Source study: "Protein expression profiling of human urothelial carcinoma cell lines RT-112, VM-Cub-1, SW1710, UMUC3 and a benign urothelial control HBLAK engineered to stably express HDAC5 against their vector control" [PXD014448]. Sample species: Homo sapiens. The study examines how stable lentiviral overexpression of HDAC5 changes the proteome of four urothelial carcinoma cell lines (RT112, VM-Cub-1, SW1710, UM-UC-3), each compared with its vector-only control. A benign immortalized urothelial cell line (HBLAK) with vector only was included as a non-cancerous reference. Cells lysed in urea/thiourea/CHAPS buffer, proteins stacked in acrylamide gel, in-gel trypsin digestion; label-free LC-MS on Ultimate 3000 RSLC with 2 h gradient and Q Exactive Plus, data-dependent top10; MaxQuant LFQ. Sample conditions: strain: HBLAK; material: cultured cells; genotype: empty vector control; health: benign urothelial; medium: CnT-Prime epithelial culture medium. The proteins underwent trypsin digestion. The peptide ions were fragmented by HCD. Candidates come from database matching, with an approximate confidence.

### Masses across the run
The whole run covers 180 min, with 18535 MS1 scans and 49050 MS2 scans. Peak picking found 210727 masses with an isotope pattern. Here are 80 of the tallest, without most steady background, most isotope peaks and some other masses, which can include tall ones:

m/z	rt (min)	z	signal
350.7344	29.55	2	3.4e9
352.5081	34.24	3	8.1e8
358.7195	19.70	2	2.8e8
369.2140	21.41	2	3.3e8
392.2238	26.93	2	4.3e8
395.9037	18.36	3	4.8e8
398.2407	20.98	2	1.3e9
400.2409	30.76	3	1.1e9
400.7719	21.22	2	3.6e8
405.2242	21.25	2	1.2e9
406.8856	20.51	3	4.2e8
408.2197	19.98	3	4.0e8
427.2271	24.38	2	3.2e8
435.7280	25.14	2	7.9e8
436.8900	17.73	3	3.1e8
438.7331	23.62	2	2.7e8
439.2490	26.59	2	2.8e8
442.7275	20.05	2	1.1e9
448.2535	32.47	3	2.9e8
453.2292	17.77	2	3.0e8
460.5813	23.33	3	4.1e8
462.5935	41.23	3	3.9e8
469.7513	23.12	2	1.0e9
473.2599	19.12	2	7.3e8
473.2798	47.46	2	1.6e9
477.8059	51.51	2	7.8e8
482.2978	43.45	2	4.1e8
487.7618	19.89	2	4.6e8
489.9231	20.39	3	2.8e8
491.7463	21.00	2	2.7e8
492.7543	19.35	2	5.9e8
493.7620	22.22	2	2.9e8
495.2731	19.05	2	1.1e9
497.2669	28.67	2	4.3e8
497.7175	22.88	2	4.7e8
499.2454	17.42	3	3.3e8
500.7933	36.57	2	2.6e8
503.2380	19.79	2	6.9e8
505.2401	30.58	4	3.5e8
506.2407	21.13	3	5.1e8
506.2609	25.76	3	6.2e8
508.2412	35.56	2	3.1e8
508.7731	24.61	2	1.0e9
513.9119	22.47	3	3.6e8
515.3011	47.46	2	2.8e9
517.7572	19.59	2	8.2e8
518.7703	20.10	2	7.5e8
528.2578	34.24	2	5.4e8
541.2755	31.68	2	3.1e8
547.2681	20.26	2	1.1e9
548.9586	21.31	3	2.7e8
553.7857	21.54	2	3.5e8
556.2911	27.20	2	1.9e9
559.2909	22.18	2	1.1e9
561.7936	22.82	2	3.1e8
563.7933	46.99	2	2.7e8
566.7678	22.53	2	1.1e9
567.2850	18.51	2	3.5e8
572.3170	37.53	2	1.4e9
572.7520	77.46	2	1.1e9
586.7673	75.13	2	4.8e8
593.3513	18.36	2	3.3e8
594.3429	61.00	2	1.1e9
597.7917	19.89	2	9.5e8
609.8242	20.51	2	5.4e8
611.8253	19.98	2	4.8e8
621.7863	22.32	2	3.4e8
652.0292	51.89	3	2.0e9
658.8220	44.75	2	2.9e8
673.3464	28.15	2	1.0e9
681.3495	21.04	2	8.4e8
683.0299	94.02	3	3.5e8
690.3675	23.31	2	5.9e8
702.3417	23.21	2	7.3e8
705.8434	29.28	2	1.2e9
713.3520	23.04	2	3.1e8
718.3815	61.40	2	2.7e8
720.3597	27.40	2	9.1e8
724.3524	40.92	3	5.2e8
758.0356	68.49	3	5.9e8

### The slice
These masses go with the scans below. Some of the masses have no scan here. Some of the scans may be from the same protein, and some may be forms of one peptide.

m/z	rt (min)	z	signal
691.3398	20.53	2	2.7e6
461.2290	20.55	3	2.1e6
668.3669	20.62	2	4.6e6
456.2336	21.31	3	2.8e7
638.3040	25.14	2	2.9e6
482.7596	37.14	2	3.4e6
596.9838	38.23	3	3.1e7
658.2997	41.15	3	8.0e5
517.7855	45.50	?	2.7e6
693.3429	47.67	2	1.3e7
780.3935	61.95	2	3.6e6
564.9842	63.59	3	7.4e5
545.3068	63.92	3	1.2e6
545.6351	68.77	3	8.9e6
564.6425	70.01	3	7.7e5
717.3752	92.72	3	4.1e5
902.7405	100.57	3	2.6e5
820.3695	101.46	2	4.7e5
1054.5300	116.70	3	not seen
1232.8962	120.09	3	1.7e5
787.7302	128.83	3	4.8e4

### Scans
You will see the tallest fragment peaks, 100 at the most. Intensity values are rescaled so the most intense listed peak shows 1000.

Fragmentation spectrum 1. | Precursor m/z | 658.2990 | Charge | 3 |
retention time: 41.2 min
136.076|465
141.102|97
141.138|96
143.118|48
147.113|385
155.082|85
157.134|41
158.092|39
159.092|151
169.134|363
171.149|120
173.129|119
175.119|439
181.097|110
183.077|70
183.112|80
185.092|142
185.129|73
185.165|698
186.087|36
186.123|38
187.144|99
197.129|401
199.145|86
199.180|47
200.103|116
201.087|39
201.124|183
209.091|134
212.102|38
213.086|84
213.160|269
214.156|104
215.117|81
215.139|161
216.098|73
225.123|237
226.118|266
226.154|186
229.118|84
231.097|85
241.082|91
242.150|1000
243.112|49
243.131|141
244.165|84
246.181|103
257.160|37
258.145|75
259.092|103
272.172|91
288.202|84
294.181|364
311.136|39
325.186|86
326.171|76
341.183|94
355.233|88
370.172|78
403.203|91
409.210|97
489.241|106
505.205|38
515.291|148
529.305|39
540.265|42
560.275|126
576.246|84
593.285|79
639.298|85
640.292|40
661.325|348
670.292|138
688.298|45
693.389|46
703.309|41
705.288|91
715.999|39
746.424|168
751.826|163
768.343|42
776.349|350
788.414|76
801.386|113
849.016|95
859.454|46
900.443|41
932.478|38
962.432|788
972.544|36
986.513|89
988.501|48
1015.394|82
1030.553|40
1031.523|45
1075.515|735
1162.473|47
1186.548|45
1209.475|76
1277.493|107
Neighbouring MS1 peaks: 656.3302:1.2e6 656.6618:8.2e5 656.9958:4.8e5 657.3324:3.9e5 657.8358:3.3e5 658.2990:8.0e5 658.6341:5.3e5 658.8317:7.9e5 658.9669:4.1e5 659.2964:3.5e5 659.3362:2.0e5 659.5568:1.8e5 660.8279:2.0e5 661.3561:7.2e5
Explained peaks:
a2+: 185.165
y1+: 147.113
y2+: 294.181
b2+: 213.160
y12++: 751.826
y10+: 1277.493
y3+: 409.210
y5+: 639.298
y8+: 1015.394
y9+: 1162.473
y6+: 768.343
Interpretation: VLEEPKDFSC[Carbamidomethyl]ETEDFK - firm
Further peaks fit a co-eluting peptide: LQIWDTAGQER (2+), giving y1+ 175.119, b2+ 242.150, b3+ 355.233, y4+ 489.241, y5+ 560.275, y6+ 661.325, y7+ 776.349, y8+ 962.432, y9+ 1075.515

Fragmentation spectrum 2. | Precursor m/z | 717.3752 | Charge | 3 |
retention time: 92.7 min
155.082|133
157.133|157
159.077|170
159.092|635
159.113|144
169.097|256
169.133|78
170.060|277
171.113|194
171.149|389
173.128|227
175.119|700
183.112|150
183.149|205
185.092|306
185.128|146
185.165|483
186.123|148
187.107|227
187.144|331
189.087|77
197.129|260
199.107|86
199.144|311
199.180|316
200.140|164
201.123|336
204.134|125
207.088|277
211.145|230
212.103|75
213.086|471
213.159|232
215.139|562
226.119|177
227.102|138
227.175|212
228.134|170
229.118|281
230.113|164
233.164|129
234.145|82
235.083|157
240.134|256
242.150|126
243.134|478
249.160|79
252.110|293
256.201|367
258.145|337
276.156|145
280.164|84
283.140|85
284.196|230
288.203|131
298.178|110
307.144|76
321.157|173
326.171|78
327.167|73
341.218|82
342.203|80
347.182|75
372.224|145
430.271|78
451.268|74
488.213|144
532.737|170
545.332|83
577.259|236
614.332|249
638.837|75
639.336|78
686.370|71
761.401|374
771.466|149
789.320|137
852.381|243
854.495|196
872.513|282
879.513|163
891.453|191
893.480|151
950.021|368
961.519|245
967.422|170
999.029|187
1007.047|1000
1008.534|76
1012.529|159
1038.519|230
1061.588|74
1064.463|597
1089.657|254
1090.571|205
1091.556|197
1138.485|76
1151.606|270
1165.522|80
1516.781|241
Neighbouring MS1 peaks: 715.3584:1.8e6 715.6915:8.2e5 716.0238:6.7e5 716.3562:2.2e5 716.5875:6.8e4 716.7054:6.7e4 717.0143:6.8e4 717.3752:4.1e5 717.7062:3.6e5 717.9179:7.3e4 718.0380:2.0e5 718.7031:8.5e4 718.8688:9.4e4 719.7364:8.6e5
Explained peaks:
Imm-W: 159.092
y8+: 1064.463
y2-H2O+: 258.145
b8+: 872.513
y6+: 852.381
y4+: 577.259
b8-H2O+: 854.495
y8++: 532.737
y7+: 967.422
b7+: 771.466
y2+: 276.156
y9+: 1165.522
b4+: 430.271
b2+: 189.087
Interpretation: STLKVELTITPDFQWDEK - firm

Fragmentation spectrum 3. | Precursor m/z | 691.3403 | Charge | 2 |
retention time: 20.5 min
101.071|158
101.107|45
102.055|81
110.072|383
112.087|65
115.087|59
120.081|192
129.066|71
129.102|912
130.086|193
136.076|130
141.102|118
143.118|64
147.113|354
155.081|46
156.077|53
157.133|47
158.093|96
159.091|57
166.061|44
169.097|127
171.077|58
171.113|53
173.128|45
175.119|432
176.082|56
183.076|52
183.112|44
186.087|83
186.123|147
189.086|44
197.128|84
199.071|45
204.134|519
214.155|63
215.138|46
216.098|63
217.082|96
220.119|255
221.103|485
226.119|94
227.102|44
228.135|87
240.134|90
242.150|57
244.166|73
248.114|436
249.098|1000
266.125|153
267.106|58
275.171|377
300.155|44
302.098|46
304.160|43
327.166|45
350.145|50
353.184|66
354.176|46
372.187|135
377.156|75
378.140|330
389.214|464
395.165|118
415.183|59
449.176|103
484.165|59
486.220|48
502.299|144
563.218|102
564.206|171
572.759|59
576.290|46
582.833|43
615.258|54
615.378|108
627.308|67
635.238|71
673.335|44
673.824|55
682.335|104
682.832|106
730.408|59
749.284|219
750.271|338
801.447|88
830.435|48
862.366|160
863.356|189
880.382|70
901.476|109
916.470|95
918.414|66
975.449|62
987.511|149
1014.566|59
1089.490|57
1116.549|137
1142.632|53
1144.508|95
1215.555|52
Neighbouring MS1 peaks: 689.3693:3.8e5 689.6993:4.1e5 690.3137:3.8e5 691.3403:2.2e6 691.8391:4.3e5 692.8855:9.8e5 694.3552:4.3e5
Explained peaks:
b2-NH3+: 249.098
y1-H2O+: 129.102
y2+: 204.134
y4+: 389.214
b2-H2O+: 248.114
Imm-H: 110.072
y3+: 275.171
y1+: 147.113
b7-NH3+: 750.271
b3-NH3+: 378.140
b7-H2O+: 749.284
y1-NH3+: 130.086
b8-NH3+: 863.356
b5-NH3+: 564.206
b8-H2O+: 862.366
a1+: 101.071
b2+: 266.125
y10+: 987.511
y2-H2O+: 186.123
y5+: 502.299
y11+: 1116.549
y4-NH3+: 372.187
b3+: 395.165
y6+: 615.378
parent-NH3++: 682.832
parent-H2O++: 682.335
b4-NH3+: 449.176
b5-H2O+: 563.218
int. NA-CO: 158.093
y9+: 916.470
y8+: 801.447
int. IN: 228.135
int. NA: 186.087
Imm-E: 102.055
b3-H2O+: 377.156
int. AG: 129.066
b6-NH3+: 635.238
b8+: 880.382
y12++: 627.308
b9-H2O+: 975.449
int. DADL: 415.183
y7+: 730.408
int. HE: 267.106
b10-H2O+: 1089.490
int. DAD: 302.098
Imm-K: 101.107
int. ADL: 300.155
Interpretation: QHEADADLINAGK - firm

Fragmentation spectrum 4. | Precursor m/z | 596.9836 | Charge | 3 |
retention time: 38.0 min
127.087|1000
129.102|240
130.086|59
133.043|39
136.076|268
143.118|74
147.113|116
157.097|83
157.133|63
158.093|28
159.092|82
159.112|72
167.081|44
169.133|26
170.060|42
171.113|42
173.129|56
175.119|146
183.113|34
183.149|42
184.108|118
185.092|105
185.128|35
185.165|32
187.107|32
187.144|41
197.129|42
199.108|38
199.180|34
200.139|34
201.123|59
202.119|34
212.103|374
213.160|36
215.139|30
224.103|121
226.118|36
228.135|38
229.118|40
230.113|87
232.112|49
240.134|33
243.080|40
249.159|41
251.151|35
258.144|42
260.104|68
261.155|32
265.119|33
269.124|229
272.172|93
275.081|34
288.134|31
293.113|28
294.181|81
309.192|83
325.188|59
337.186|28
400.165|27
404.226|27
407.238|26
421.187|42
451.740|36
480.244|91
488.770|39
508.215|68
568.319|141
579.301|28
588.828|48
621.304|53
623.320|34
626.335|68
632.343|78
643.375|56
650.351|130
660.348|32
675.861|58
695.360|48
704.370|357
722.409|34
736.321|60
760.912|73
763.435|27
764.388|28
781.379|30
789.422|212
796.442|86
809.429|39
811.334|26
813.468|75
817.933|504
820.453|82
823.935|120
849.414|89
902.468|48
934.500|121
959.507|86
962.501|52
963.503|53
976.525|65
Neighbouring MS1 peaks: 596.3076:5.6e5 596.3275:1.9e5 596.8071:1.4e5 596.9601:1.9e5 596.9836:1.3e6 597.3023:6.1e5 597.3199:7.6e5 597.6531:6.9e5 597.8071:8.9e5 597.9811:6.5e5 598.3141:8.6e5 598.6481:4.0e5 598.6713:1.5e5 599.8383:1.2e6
Explained peaks:
b2+: 212.103
y10++: 704.370
Imm-Y: 136.076
b3+: 269.124
y12++: 789.422
y1+: 175.119
a2+: 184.108
Imm-W: 159.092
y11++: 760.912
y7-NH3+ isotope: 963.503
y7-NH3+: 962.501
y10-H2O++: 695.360
y1-NH3+: 158.093
Interpretation: NPGLWLESVRLE[Carbamidomethyl]YR - speculative

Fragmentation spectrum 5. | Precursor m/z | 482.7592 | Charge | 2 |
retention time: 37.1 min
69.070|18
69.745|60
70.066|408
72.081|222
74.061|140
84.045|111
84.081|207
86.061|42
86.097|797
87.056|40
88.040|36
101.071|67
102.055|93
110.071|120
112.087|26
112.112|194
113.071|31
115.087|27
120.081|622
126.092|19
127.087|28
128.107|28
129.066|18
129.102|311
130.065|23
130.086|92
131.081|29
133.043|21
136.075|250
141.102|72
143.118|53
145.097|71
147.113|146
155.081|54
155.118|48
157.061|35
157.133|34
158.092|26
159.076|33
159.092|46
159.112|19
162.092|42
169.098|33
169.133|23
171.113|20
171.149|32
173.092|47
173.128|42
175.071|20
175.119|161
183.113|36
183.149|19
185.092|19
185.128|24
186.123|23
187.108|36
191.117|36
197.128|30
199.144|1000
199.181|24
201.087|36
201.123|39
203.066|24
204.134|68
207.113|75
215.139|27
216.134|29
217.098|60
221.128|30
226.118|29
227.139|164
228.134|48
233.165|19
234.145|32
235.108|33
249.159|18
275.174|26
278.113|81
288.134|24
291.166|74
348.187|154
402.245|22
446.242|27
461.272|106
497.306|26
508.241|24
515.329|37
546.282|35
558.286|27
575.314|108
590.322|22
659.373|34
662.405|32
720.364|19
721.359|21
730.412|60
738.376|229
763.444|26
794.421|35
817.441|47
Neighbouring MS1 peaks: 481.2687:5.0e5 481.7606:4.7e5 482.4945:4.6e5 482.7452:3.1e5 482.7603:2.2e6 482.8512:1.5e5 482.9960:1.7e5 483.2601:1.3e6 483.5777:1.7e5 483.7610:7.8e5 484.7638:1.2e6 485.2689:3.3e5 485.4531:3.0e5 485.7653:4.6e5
Explained peaks:
Imm-L/I: 86.097
Imm-F: 120.081
y1+: 175.119
Imm-E-H2O: 84.045
Imm-E: 102.055
a2+: 207.113
b2-H2O+: 217.098
y6+: 730.412
y7+: 817.441
y4+: 546.282
y5+: 659.373
b2+: 235.108
y1-NH3+: 158.092
Imm-R-NH3: 112.087
b3-H2O+: 288.134
Interpretation: FSALELER - good

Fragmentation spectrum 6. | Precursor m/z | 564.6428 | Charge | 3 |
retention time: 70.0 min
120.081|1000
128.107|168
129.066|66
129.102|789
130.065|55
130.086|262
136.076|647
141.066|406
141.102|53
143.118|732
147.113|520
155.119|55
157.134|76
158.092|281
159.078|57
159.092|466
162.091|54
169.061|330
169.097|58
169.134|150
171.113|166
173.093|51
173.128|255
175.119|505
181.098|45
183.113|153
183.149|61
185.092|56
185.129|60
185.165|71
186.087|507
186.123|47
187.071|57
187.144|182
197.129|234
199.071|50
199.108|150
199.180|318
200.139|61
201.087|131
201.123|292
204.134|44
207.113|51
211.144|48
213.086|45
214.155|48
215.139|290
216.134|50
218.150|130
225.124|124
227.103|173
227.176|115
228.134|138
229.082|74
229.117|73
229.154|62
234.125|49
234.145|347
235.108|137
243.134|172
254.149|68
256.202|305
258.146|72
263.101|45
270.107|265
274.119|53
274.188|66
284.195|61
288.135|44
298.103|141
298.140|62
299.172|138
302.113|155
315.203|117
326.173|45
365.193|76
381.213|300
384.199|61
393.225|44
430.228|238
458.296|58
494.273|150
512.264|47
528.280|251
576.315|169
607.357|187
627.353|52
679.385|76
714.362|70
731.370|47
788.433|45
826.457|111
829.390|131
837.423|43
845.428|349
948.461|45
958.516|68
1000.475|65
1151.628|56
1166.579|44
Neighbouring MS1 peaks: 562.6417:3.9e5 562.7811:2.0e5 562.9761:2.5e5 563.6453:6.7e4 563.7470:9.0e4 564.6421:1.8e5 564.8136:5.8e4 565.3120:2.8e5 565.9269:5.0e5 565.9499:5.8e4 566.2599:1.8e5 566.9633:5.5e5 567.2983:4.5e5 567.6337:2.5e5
Explained peaks:
Imm-F: 120.081
y1-H2O+: 129.102
y1+: 147.113
b2+: 186.087
y2-NH3+: 201.123
a2+: 158.092
y1-NH3+: 130.086
y10++: 576.315
b3+: 299.172
y2+: 218.150
y3+: 315.203
y7+: 826.457
int. HLN: 365.193
y6+: 679.385
b1+: 129.066
y2-H2O+: 200.139
int. GLL: 284.195
y10+: 1151.628
int. FHLN: 512.264
int. PEV: 326.173
Interpretation: [Carbamidomethyl]-AGLLEPEVFHLNPAK - good

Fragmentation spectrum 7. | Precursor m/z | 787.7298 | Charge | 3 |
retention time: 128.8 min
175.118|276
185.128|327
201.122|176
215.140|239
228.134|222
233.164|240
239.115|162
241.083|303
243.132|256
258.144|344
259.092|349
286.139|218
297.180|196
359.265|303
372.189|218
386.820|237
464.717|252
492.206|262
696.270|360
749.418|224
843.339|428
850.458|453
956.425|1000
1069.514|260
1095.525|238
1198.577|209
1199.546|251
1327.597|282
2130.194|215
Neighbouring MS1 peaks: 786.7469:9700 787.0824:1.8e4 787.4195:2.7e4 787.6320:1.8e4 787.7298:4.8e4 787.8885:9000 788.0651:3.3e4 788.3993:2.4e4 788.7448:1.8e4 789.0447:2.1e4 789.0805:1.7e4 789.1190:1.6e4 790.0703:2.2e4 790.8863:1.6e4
Explained peaks:
b8+: 956.425
y8+: 850.458
b7+: 843.339
b6+: 696.270
y3+: 359.265
b11+: 1327.597
b9+: 1069.514
y7+: 749.418
Interpretation: EFN[Ammonia-loss]GQHFILEEAITGDFALVK - speculative or EFNGQ[Ammonia-loss]HFILEEAITGDFALVK - speculative

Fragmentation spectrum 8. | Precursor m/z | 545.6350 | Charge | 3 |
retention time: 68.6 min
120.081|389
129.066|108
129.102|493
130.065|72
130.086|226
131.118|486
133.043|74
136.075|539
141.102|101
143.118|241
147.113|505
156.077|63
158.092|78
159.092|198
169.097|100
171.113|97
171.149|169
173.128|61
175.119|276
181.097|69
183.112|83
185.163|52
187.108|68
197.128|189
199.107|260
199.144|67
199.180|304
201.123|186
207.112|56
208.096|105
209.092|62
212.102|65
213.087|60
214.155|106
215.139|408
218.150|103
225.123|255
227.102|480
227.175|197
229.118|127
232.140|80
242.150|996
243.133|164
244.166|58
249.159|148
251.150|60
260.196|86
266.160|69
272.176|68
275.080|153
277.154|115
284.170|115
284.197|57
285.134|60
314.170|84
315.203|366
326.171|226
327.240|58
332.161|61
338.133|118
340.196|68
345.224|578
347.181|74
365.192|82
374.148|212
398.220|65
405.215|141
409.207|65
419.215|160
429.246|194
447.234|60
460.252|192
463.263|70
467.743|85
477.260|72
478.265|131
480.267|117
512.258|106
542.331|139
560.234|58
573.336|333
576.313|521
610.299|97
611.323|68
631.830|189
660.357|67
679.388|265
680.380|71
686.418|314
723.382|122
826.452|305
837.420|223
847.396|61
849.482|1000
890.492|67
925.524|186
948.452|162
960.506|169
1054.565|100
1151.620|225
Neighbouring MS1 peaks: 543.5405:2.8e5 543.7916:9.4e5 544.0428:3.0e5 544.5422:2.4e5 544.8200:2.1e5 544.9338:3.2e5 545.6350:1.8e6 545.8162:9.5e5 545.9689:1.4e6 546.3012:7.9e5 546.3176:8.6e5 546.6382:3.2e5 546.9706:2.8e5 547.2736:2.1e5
Against scan 6, the neutral mass is about 57.02 Da lighter. The peaks in common include that scan's y1+, y2+, y3+, y6+, y7+, y10+ and y10++. Moved by the same mass: that scan's b2+ to 129.066, b3+ to 242.150.
Explained peaks:
b3+: 242.150
y10++: 576.313
y1+: 147.113
y1-H2O+: 129.102
Imm-F: 120.081
y3+: 315.203
y7+: 826.452
y6+: 679.388
int. PEV: 326.171
y1-NH3+: 130.086
y10+: 1151.620
y4+: 429.246
y11-H2O++: 631.830
y8+: 925.524
y2-NH3+: 201.123
y7-NH3++: 405.215
y5+: 542.331
int. PEVFHL: 723.382
b2+: 129.066
int. FHLN: 512.258
a3+: 214.155
y2+: 218.150
y9+: 1054.565
int. PEVFH: 610.299
int. HLN: 365.192
y8++: 463.263
y6++: 340.196
int. FHL: 398.220
int. GLL: 284.197
Interpretation: AGLLEPEVFHLNPAK - firm
Further peaks fit a co-eluting peptide: LQYLIDLGR (2+), giving y1+ 175.119, y2+ 232.140, y3+ 345.224, y4+ 460.252, y5+ 573.336, y6+ 686.418, y7+ 849.482

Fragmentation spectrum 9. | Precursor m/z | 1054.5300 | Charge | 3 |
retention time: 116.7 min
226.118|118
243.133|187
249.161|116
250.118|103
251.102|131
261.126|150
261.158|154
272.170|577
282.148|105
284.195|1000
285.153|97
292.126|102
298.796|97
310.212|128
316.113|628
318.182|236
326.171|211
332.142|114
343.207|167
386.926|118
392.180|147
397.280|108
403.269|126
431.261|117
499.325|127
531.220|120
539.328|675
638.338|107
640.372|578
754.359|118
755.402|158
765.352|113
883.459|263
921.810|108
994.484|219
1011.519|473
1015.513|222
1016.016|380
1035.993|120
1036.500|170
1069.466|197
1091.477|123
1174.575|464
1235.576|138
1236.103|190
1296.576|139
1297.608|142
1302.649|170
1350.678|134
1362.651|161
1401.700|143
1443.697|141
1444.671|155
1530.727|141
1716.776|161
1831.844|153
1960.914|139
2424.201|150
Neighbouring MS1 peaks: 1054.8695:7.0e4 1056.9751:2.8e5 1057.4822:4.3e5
Explained peaks:
b3+: 284.195
y5+: 539.328
y6+: 640.372
y2+: 272.170
y9+: 1011.519
y10+: 1174.575
y8+: 883.459
y9-NH3+: 994.484
y11+: 1302.649
y3+: 343.207
y7+: 755.402
int. LF: 261.158
y15+: 1831.844
y12+: 1401.700
y13+: 1530.727
y20++: 1235.576
int. GLLF: 431.261
b4+: 397.280
int. QY: 292.126
Interpretation: LGLLFFPYLHQDWEVQYQQDTPVAPR isolated at M+1 - good

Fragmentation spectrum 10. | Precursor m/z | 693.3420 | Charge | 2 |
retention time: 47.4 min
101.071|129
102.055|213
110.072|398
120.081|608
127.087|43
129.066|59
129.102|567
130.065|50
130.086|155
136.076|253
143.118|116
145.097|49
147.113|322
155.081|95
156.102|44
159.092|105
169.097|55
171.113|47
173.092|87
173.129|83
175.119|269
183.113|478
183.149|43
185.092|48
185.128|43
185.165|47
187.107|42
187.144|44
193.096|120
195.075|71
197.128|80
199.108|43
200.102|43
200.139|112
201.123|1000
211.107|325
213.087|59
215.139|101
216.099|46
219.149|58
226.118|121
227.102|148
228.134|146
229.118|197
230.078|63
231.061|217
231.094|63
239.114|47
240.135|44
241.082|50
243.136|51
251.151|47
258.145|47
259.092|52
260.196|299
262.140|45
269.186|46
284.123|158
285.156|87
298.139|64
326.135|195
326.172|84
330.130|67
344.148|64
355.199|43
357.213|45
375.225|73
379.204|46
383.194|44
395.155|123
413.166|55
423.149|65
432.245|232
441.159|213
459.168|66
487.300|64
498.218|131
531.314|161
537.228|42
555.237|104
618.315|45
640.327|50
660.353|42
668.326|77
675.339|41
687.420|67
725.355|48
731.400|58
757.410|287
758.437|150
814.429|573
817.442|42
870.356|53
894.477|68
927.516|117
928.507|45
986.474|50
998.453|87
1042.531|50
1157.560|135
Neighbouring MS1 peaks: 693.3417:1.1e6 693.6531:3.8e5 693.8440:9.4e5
Explained peaks:
a2+: 201.123
y8+: 814.429
y1-H2O+: 129.102
b2-H2O+: 211.107
y1+: 147.113
y2+: 260.196
y7+: 757.410
y4+: 432.245
b4-H2O+: 441.159
a1+: 102.055
b2+: 229.118
b3-H2O+: 326.135
y5+: 531.314
int. GPE: 284.123
y1-NH3+: 130.086
y11+: 1157.560
int. PEVGD: 498.218
y9+: 927.516
int. PEV: 326.172
y3+: 375.225
int. VDD: 330.130
b4+: 459.168
b3+: 344.148
y10+: 1042.531
y7++: 379.204
y3-H2O+: 357.213
int. DLGP: 383.194
y6+: 660.353
Interpretation: EVDDLGPEVGDIK - firm

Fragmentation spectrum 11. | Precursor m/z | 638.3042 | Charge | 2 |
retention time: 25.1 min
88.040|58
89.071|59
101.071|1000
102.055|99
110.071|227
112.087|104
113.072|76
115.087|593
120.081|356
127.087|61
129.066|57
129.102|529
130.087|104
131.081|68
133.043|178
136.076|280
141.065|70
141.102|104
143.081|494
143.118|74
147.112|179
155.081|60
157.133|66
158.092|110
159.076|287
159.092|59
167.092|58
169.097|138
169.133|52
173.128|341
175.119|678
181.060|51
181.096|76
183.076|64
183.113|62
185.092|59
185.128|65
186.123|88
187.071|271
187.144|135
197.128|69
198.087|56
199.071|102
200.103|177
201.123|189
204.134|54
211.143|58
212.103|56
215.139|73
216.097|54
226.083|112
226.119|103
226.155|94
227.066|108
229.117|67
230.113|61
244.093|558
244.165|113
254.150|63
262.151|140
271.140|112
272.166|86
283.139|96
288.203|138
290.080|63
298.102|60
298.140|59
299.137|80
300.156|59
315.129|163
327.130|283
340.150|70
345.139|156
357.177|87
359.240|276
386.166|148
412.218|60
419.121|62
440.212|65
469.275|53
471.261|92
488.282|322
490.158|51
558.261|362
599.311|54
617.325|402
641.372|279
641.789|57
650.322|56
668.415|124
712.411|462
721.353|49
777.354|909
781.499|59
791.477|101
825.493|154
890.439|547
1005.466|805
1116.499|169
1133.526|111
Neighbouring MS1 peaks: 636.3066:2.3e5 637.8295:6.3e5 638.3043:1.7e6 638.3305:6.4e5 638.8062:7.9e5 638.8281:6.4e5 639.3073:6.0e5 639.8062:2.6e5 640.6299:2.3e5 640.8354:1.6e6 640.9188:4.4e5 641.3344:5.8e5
Explained peaks:
Imm-Q: 101.071
y6+: 777.354
y8+: 1005.466
y1+: 175.119
a2+: 115.087
y7+: 890.439
b2+: 143.081
y5+: 617.325
y9-H2O++: 558.261
y4+: 488.282
y3+: 359.240
Imm-C(cam): 133.043
y9-NH3+: 1116.499
int. AQD: 315.129
b4+: 386.166
y2+: 288.203
b3+: 271.140
y9+: 1133.526
y1-NH3+: 158.092
Imm-R-NH3: 112.087
Imm-E: 102.055
int. QDL: 357.177
int. C[Carbamidomethyl]EE: 419.121
Imm-D: 88.040
y5-H2O+: 599.311
int. C[Carbamidomethyl]EEA: 490.158
Interpretation: AAQDLC[Carbamidomethyl]EEALR - firm

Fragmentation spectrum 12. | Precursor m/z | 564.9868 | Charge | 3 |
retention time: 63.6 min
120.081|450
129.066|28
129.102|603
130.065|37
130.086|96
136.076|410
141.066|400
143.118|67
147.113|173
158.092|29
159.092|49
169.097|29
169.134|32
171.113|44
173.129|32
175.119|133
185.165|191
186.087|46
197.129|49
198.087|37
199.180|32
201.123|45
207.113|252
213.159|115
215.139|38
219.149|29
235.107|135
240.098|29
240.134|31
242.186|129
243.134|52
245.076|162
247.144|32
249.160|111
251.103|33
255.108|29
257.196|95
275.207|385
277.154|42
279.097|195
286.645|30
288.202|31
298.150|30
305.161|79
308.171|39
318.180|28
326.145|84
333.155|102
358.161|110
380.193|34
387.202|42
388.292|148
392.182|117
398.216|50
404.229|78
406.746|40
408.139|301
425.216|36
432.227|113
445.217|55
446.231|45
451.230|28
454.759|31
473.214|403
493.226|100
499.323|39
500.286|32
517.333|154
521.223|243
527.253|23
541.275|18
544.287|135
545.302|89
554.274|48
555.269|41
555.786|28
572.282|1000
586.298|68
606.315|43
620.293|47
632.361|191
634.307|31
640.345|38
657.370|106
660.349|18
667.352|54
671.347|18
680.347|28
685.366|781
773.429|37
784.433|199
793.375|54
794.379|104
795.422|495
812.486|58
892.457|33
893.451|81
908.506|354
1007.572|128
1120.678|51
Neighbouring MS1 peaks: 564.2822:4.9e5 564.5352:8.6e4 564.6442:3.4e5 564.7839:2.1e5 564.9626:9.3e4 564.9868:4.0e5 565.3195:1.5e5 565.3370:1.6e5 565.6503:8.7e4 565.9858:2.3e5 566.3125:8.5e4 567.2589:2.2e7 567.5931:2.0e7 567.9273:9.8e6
Explained peaks: -
Interpretation: no peptide assigned

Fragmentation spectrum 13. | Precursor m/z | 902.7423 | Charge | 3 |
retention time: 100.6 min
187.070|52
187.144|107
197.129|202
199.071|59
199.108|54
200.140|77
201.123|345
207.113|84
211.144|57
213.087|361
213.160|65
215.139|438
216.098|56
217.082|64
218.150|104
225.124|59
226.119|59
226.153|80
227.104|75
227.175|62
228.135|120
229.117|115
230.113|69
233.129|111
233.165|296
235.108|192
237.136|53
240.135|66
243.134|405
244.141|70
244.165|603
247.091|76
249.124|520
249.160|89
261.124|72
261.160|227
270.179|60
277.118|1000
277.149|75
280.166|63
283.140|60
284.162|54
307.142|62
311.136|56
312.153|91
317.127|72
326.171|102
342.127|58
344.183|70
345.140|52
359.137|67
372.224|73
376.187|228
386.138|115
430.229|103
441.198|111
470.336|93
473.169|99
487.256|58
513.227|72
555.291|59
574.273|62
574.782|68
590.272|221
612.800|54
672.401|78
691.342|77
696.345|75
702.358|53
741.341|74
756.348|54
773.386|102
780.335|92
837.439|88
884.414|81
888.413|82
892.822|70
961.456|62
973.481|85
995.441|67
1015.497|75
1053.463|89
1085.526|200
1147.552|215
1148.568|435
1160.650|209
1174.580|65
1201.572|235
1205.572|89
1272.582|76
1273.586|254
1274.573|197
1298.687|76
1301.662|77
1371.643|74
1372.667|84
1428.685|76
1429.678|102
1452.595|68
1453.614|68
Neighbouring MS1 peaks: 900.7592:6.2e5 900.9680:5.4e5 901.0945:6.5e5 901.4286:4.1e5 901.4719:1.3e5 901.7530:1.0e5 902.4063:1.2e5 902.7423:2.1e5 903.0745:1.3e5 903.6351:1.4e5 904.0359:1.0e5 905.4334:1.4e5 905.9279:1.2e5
Explained peaks:
b2+: 277.118
y2+: 244.165
a2+: 249.124
b3+: 376.187
y10+: 1053.463
y2-H2O+: 226.153
y4+: 372.224
int. GWD: 359.137
int. VLG: 270.179
int. GAP: 226.119
y5+: 487.256
Interpretation: FEVLGWDYFTEQHTFSC[Carbamidomethyl]ADGAPK isolated at M+1 - fair

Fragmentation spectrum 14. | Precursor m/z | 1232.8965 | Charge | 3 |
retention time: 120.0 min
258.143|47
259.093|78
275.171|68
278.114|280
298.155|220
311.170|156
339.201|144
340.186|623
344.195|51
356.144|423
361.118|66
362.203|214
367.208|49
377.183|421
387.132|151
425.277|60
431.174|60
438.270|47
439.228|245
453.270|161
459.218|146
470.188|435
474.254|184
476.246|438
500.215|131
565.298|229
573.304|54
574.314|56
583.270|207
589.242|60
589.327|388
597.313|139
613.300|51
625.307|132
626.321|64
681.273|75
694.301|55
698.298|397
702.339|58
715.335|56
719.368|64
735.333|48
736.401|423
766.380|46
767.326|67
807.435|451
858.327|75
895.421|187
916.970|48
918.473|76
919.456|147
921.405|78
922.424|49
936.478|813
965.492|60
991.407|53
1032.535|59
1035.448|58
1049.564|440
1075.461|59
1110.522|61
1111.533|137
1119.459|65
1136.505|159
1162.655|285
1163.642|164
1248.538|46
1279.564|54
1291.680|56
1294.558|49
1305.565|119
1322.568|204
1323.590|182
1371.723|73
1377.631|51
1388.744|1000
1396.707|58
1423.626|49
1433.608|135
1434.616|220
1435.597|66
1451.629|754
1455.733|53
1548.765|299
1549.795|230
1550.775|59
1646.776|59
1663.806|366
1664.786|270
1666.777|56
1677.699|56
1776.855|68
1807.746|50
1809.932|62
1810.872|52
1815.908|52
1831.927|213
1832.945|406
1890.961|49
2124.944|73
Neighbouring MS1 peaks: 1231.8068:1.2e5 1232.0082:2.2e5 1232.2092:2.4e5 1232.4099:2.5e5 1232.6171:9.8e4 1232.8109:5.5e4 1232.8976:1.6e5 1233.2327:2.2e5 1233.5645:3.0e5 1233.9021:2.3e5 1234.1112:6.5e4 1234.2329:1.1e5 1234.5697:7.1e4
Explained peaks:
y12+: 1388.744
y8+: 936.478
b12+: 1451.629
int. PEL: 340.186
y7+: 807.435
y9+: 1049.564
y4+: 476.246
int. PEEN: 470.188
int. EPE: 356.144
y6+: 736.401
int. PEENLD: 698.298
y5+: 589.327
y14+: 1663.806
y13+: 1548.765
y10+: 1162.655
b12-NH3+: 1434.616
b2-NH3+: 298.155
y3+: 362.203
int. PEENL: 583.270
b11+: 1322.568
int. PELI: 453.270
b10+: 1136.505
int. C[Carbamidomethyl]PE: 387.132
y8-NH3+: 919.456
y4-NH3+: 459.218
b12-H2O+: 1433.608
int. C[Carbamidomethyl]PEL: 500.215
b11-NH3+: 1305.565
b8+: 921.405
int. EE: 259.093
y8-H2O+: 918.473
y12-NH3+: 1371.723
y2+: 275.171
y15+: 1776.855
b10-NH3+: 1119.459
y6-NH3+: 719.368
y9-NH3+: 1032.535
y14-NH3+: 1646.776
b9+: 1035.448
y11+: 1291.680
b14+: 1677.699
y10-NH3++: 573.304
y3-H2O+: 344.195
y16+: 1890.961
a12+: 1423.626
b6+: 735.333
y2-NH3+: 258.143
y13-NH3++: 766.380
Interpretation: WKGFTDADNTWEPEENLDC[Carbamidomethyl]PELIEAFLNSQK - firm

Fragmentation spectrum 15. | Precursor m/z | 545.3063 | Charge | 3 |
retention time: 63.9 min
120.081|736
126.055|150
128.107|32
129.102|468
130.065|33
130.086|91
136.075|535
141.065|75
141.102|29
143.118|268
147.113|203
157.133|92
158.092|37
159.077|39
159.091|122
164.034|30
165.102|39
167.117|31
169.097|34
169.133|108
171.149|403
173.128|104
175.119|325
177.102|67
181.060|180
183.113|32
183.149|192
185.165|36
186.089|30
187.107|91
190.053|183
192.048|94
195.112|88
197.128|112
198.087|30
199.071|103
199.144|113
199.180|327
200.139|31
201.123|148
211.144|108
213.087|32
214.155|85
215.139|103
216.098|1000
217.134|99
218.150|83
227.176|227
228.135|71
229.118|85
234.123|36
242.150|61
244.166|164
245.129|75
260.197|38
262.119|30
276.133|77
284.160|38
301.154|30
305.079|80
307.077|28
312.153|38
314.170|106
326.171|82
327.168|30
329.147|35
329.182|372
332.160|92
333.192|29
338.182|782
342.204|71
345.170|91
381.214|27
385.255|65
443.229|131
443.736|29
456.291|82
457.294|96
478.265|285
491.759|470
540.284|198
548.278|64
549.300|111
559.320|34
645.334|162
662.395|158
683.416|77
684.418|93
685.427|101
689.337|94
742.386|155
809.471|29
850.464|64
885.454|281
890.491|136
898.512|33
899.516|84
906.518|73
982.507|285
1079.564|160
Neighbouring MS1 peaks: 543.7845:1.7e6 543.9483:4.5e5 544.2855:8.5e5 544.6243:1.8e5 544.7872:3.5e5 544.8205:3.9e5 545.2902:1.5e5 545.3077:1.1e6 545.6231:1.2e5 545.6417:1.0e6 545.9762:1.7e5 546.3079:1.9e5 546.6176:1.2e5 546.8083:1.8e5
Explained peaks:
b2+: 216.098
y2+: 338.182
Imm-Y: 136.075
y8++: 491.759
b3+: 329.182
y1+: 175.119
y8+: 982.507
y7+: 885.454
y9++: 540.284
int. PPVHVD: 645.334
y9+: 1079.564
y7++: 443.229
b2-NH3+: 199.071
y5+: 689.337
y5++: 345.170
int. PVHVD: 548.278
b3-NH3+: 312.153
y1-NH3+: 158.092
b2-H2O+: 198.087
Interpretation: SQLILPPPVHVDYR - firm

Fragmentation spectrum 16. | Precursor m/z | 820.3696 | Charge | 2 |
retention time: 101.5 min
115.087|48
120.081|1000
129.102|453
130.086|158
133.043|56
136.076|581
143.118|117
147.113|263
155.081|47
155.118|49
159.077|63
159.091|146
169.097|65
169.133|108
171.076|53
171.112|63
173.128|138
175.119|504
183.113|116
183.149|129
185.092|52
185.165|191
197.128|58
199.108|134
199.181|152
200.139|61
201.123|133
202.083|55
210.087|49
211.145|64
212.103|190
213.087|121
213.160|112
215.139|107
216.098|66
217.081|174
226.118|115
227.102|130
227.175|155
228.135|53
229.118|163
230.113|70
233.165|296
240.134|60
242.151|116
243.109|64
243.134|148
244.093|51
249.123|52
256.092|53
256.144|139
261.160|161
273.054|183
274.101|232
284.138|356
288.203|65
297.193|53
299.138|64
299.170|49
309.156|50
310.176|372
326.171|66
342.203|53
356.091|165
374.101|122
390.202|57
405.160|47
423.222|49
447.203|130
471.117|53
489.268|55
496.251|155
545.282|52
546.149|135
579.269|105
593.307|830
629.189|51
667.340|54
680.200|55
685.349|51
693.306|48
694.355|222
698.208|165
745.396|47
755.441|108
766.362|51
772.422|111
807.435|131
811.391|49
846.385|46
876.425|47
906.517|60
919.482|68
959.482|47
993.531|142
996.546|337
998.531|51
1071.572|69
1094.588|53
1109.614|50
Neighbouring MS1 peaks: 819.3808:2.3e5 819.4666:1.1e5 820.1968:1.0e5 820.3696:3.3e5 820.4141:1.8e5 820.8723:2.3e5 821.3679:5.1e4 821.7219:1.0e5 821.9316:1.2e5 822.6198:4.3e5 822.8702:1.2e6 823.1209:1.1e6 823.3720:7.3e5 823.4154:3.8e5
Explained peaks:
y4+: 593.307
Imm-Y: 136.076
y1-H2O+: 129.102
y2+: 310.176
y1+: 147.113
int. TDG: 274.101
y5+: 694.355
b2+: 273.054
b3-H2O+: 356.091
y1-NH3+: 130.086
y3+: 496.251
Imm-W: 159.091
y8+: 993.531
b5+: 546.149
y6+: 807.435
int. PWY: 447.203
b3+: 374.101
y7+: 906.517
b4-H2O+: 471.117
y9+: 1094.588
int. TDG-H2O: 256.092
b6-H2O+: 629.189
Interpretation: C[Pyro-carbamidomethyl]ETDGTSVLTPWYK - fair

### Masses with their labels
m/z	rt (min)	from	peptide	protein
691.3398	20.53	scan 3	QHEADADLINAGK	OXCT1
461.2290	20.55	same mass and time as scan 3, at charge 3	QHEADADLINAGK	OXCT1
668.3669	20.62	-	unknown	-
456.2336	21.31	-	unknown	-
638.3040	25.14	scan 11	AAQDLC[Carbamidomethyl]EEALR	PRPF6
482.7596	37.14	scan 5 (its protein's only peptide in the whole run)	FSALELER	CHPF2 (rests on one peptide)
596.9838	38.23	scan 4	NPGLWLESVRLE[Carbamidomethyl]YR (only a guess)	PRPF6, if the peptide is right
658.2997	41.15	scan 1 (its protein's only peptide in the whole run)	VLEEPKDFSC[Carbamidomethyl]ETEDFK	OSMR (rests on one peptide)
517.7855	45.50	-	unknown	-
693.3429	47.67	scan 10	EVDDLGPEVGDIK	DHX15
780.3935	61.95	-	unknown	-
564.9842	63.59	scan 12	unknown	-
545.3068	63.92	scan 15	SQLILPPPVHVDYR	GTF2H3
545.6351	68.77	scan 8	AGLLEPEVFHLNPAK	CPT2
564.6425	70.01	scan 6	[Carbamidomethyl]-AGLLEPEVFHLNPAK	CPT2
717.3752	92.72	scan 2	STLKVELTITPDFQWDEK	SNRNP200
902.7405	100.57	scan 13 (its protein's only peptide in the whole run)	FEVLGWDYFTEQHTFSC[Carbamidomethyl]ADGAPK isolated at M+1 (uncertain)	CHPF2, if the peptide is right (rests on one peptide)
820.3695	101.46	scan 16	C[Pyro-carbamidomethyl]ETDGTSVLTPWYK (uncertain)	NCBP1, if the peptide is right
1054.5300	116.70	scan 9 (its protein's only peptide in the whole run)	LGLLFFPYLHQDWEVQYQQDTPVAPR isolated at M+1	YIF1B (rests on one peptide)
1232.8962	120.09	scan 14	WKGFTDADNTWEPEENLDC[Carbamidomethyl]PELIEAFLNSQK	CBX3
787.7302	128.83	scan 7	EFN[Ammonia-loss]GQHFILEEAITGDFALVK (only a guess)	OXCT1, if the peptide is right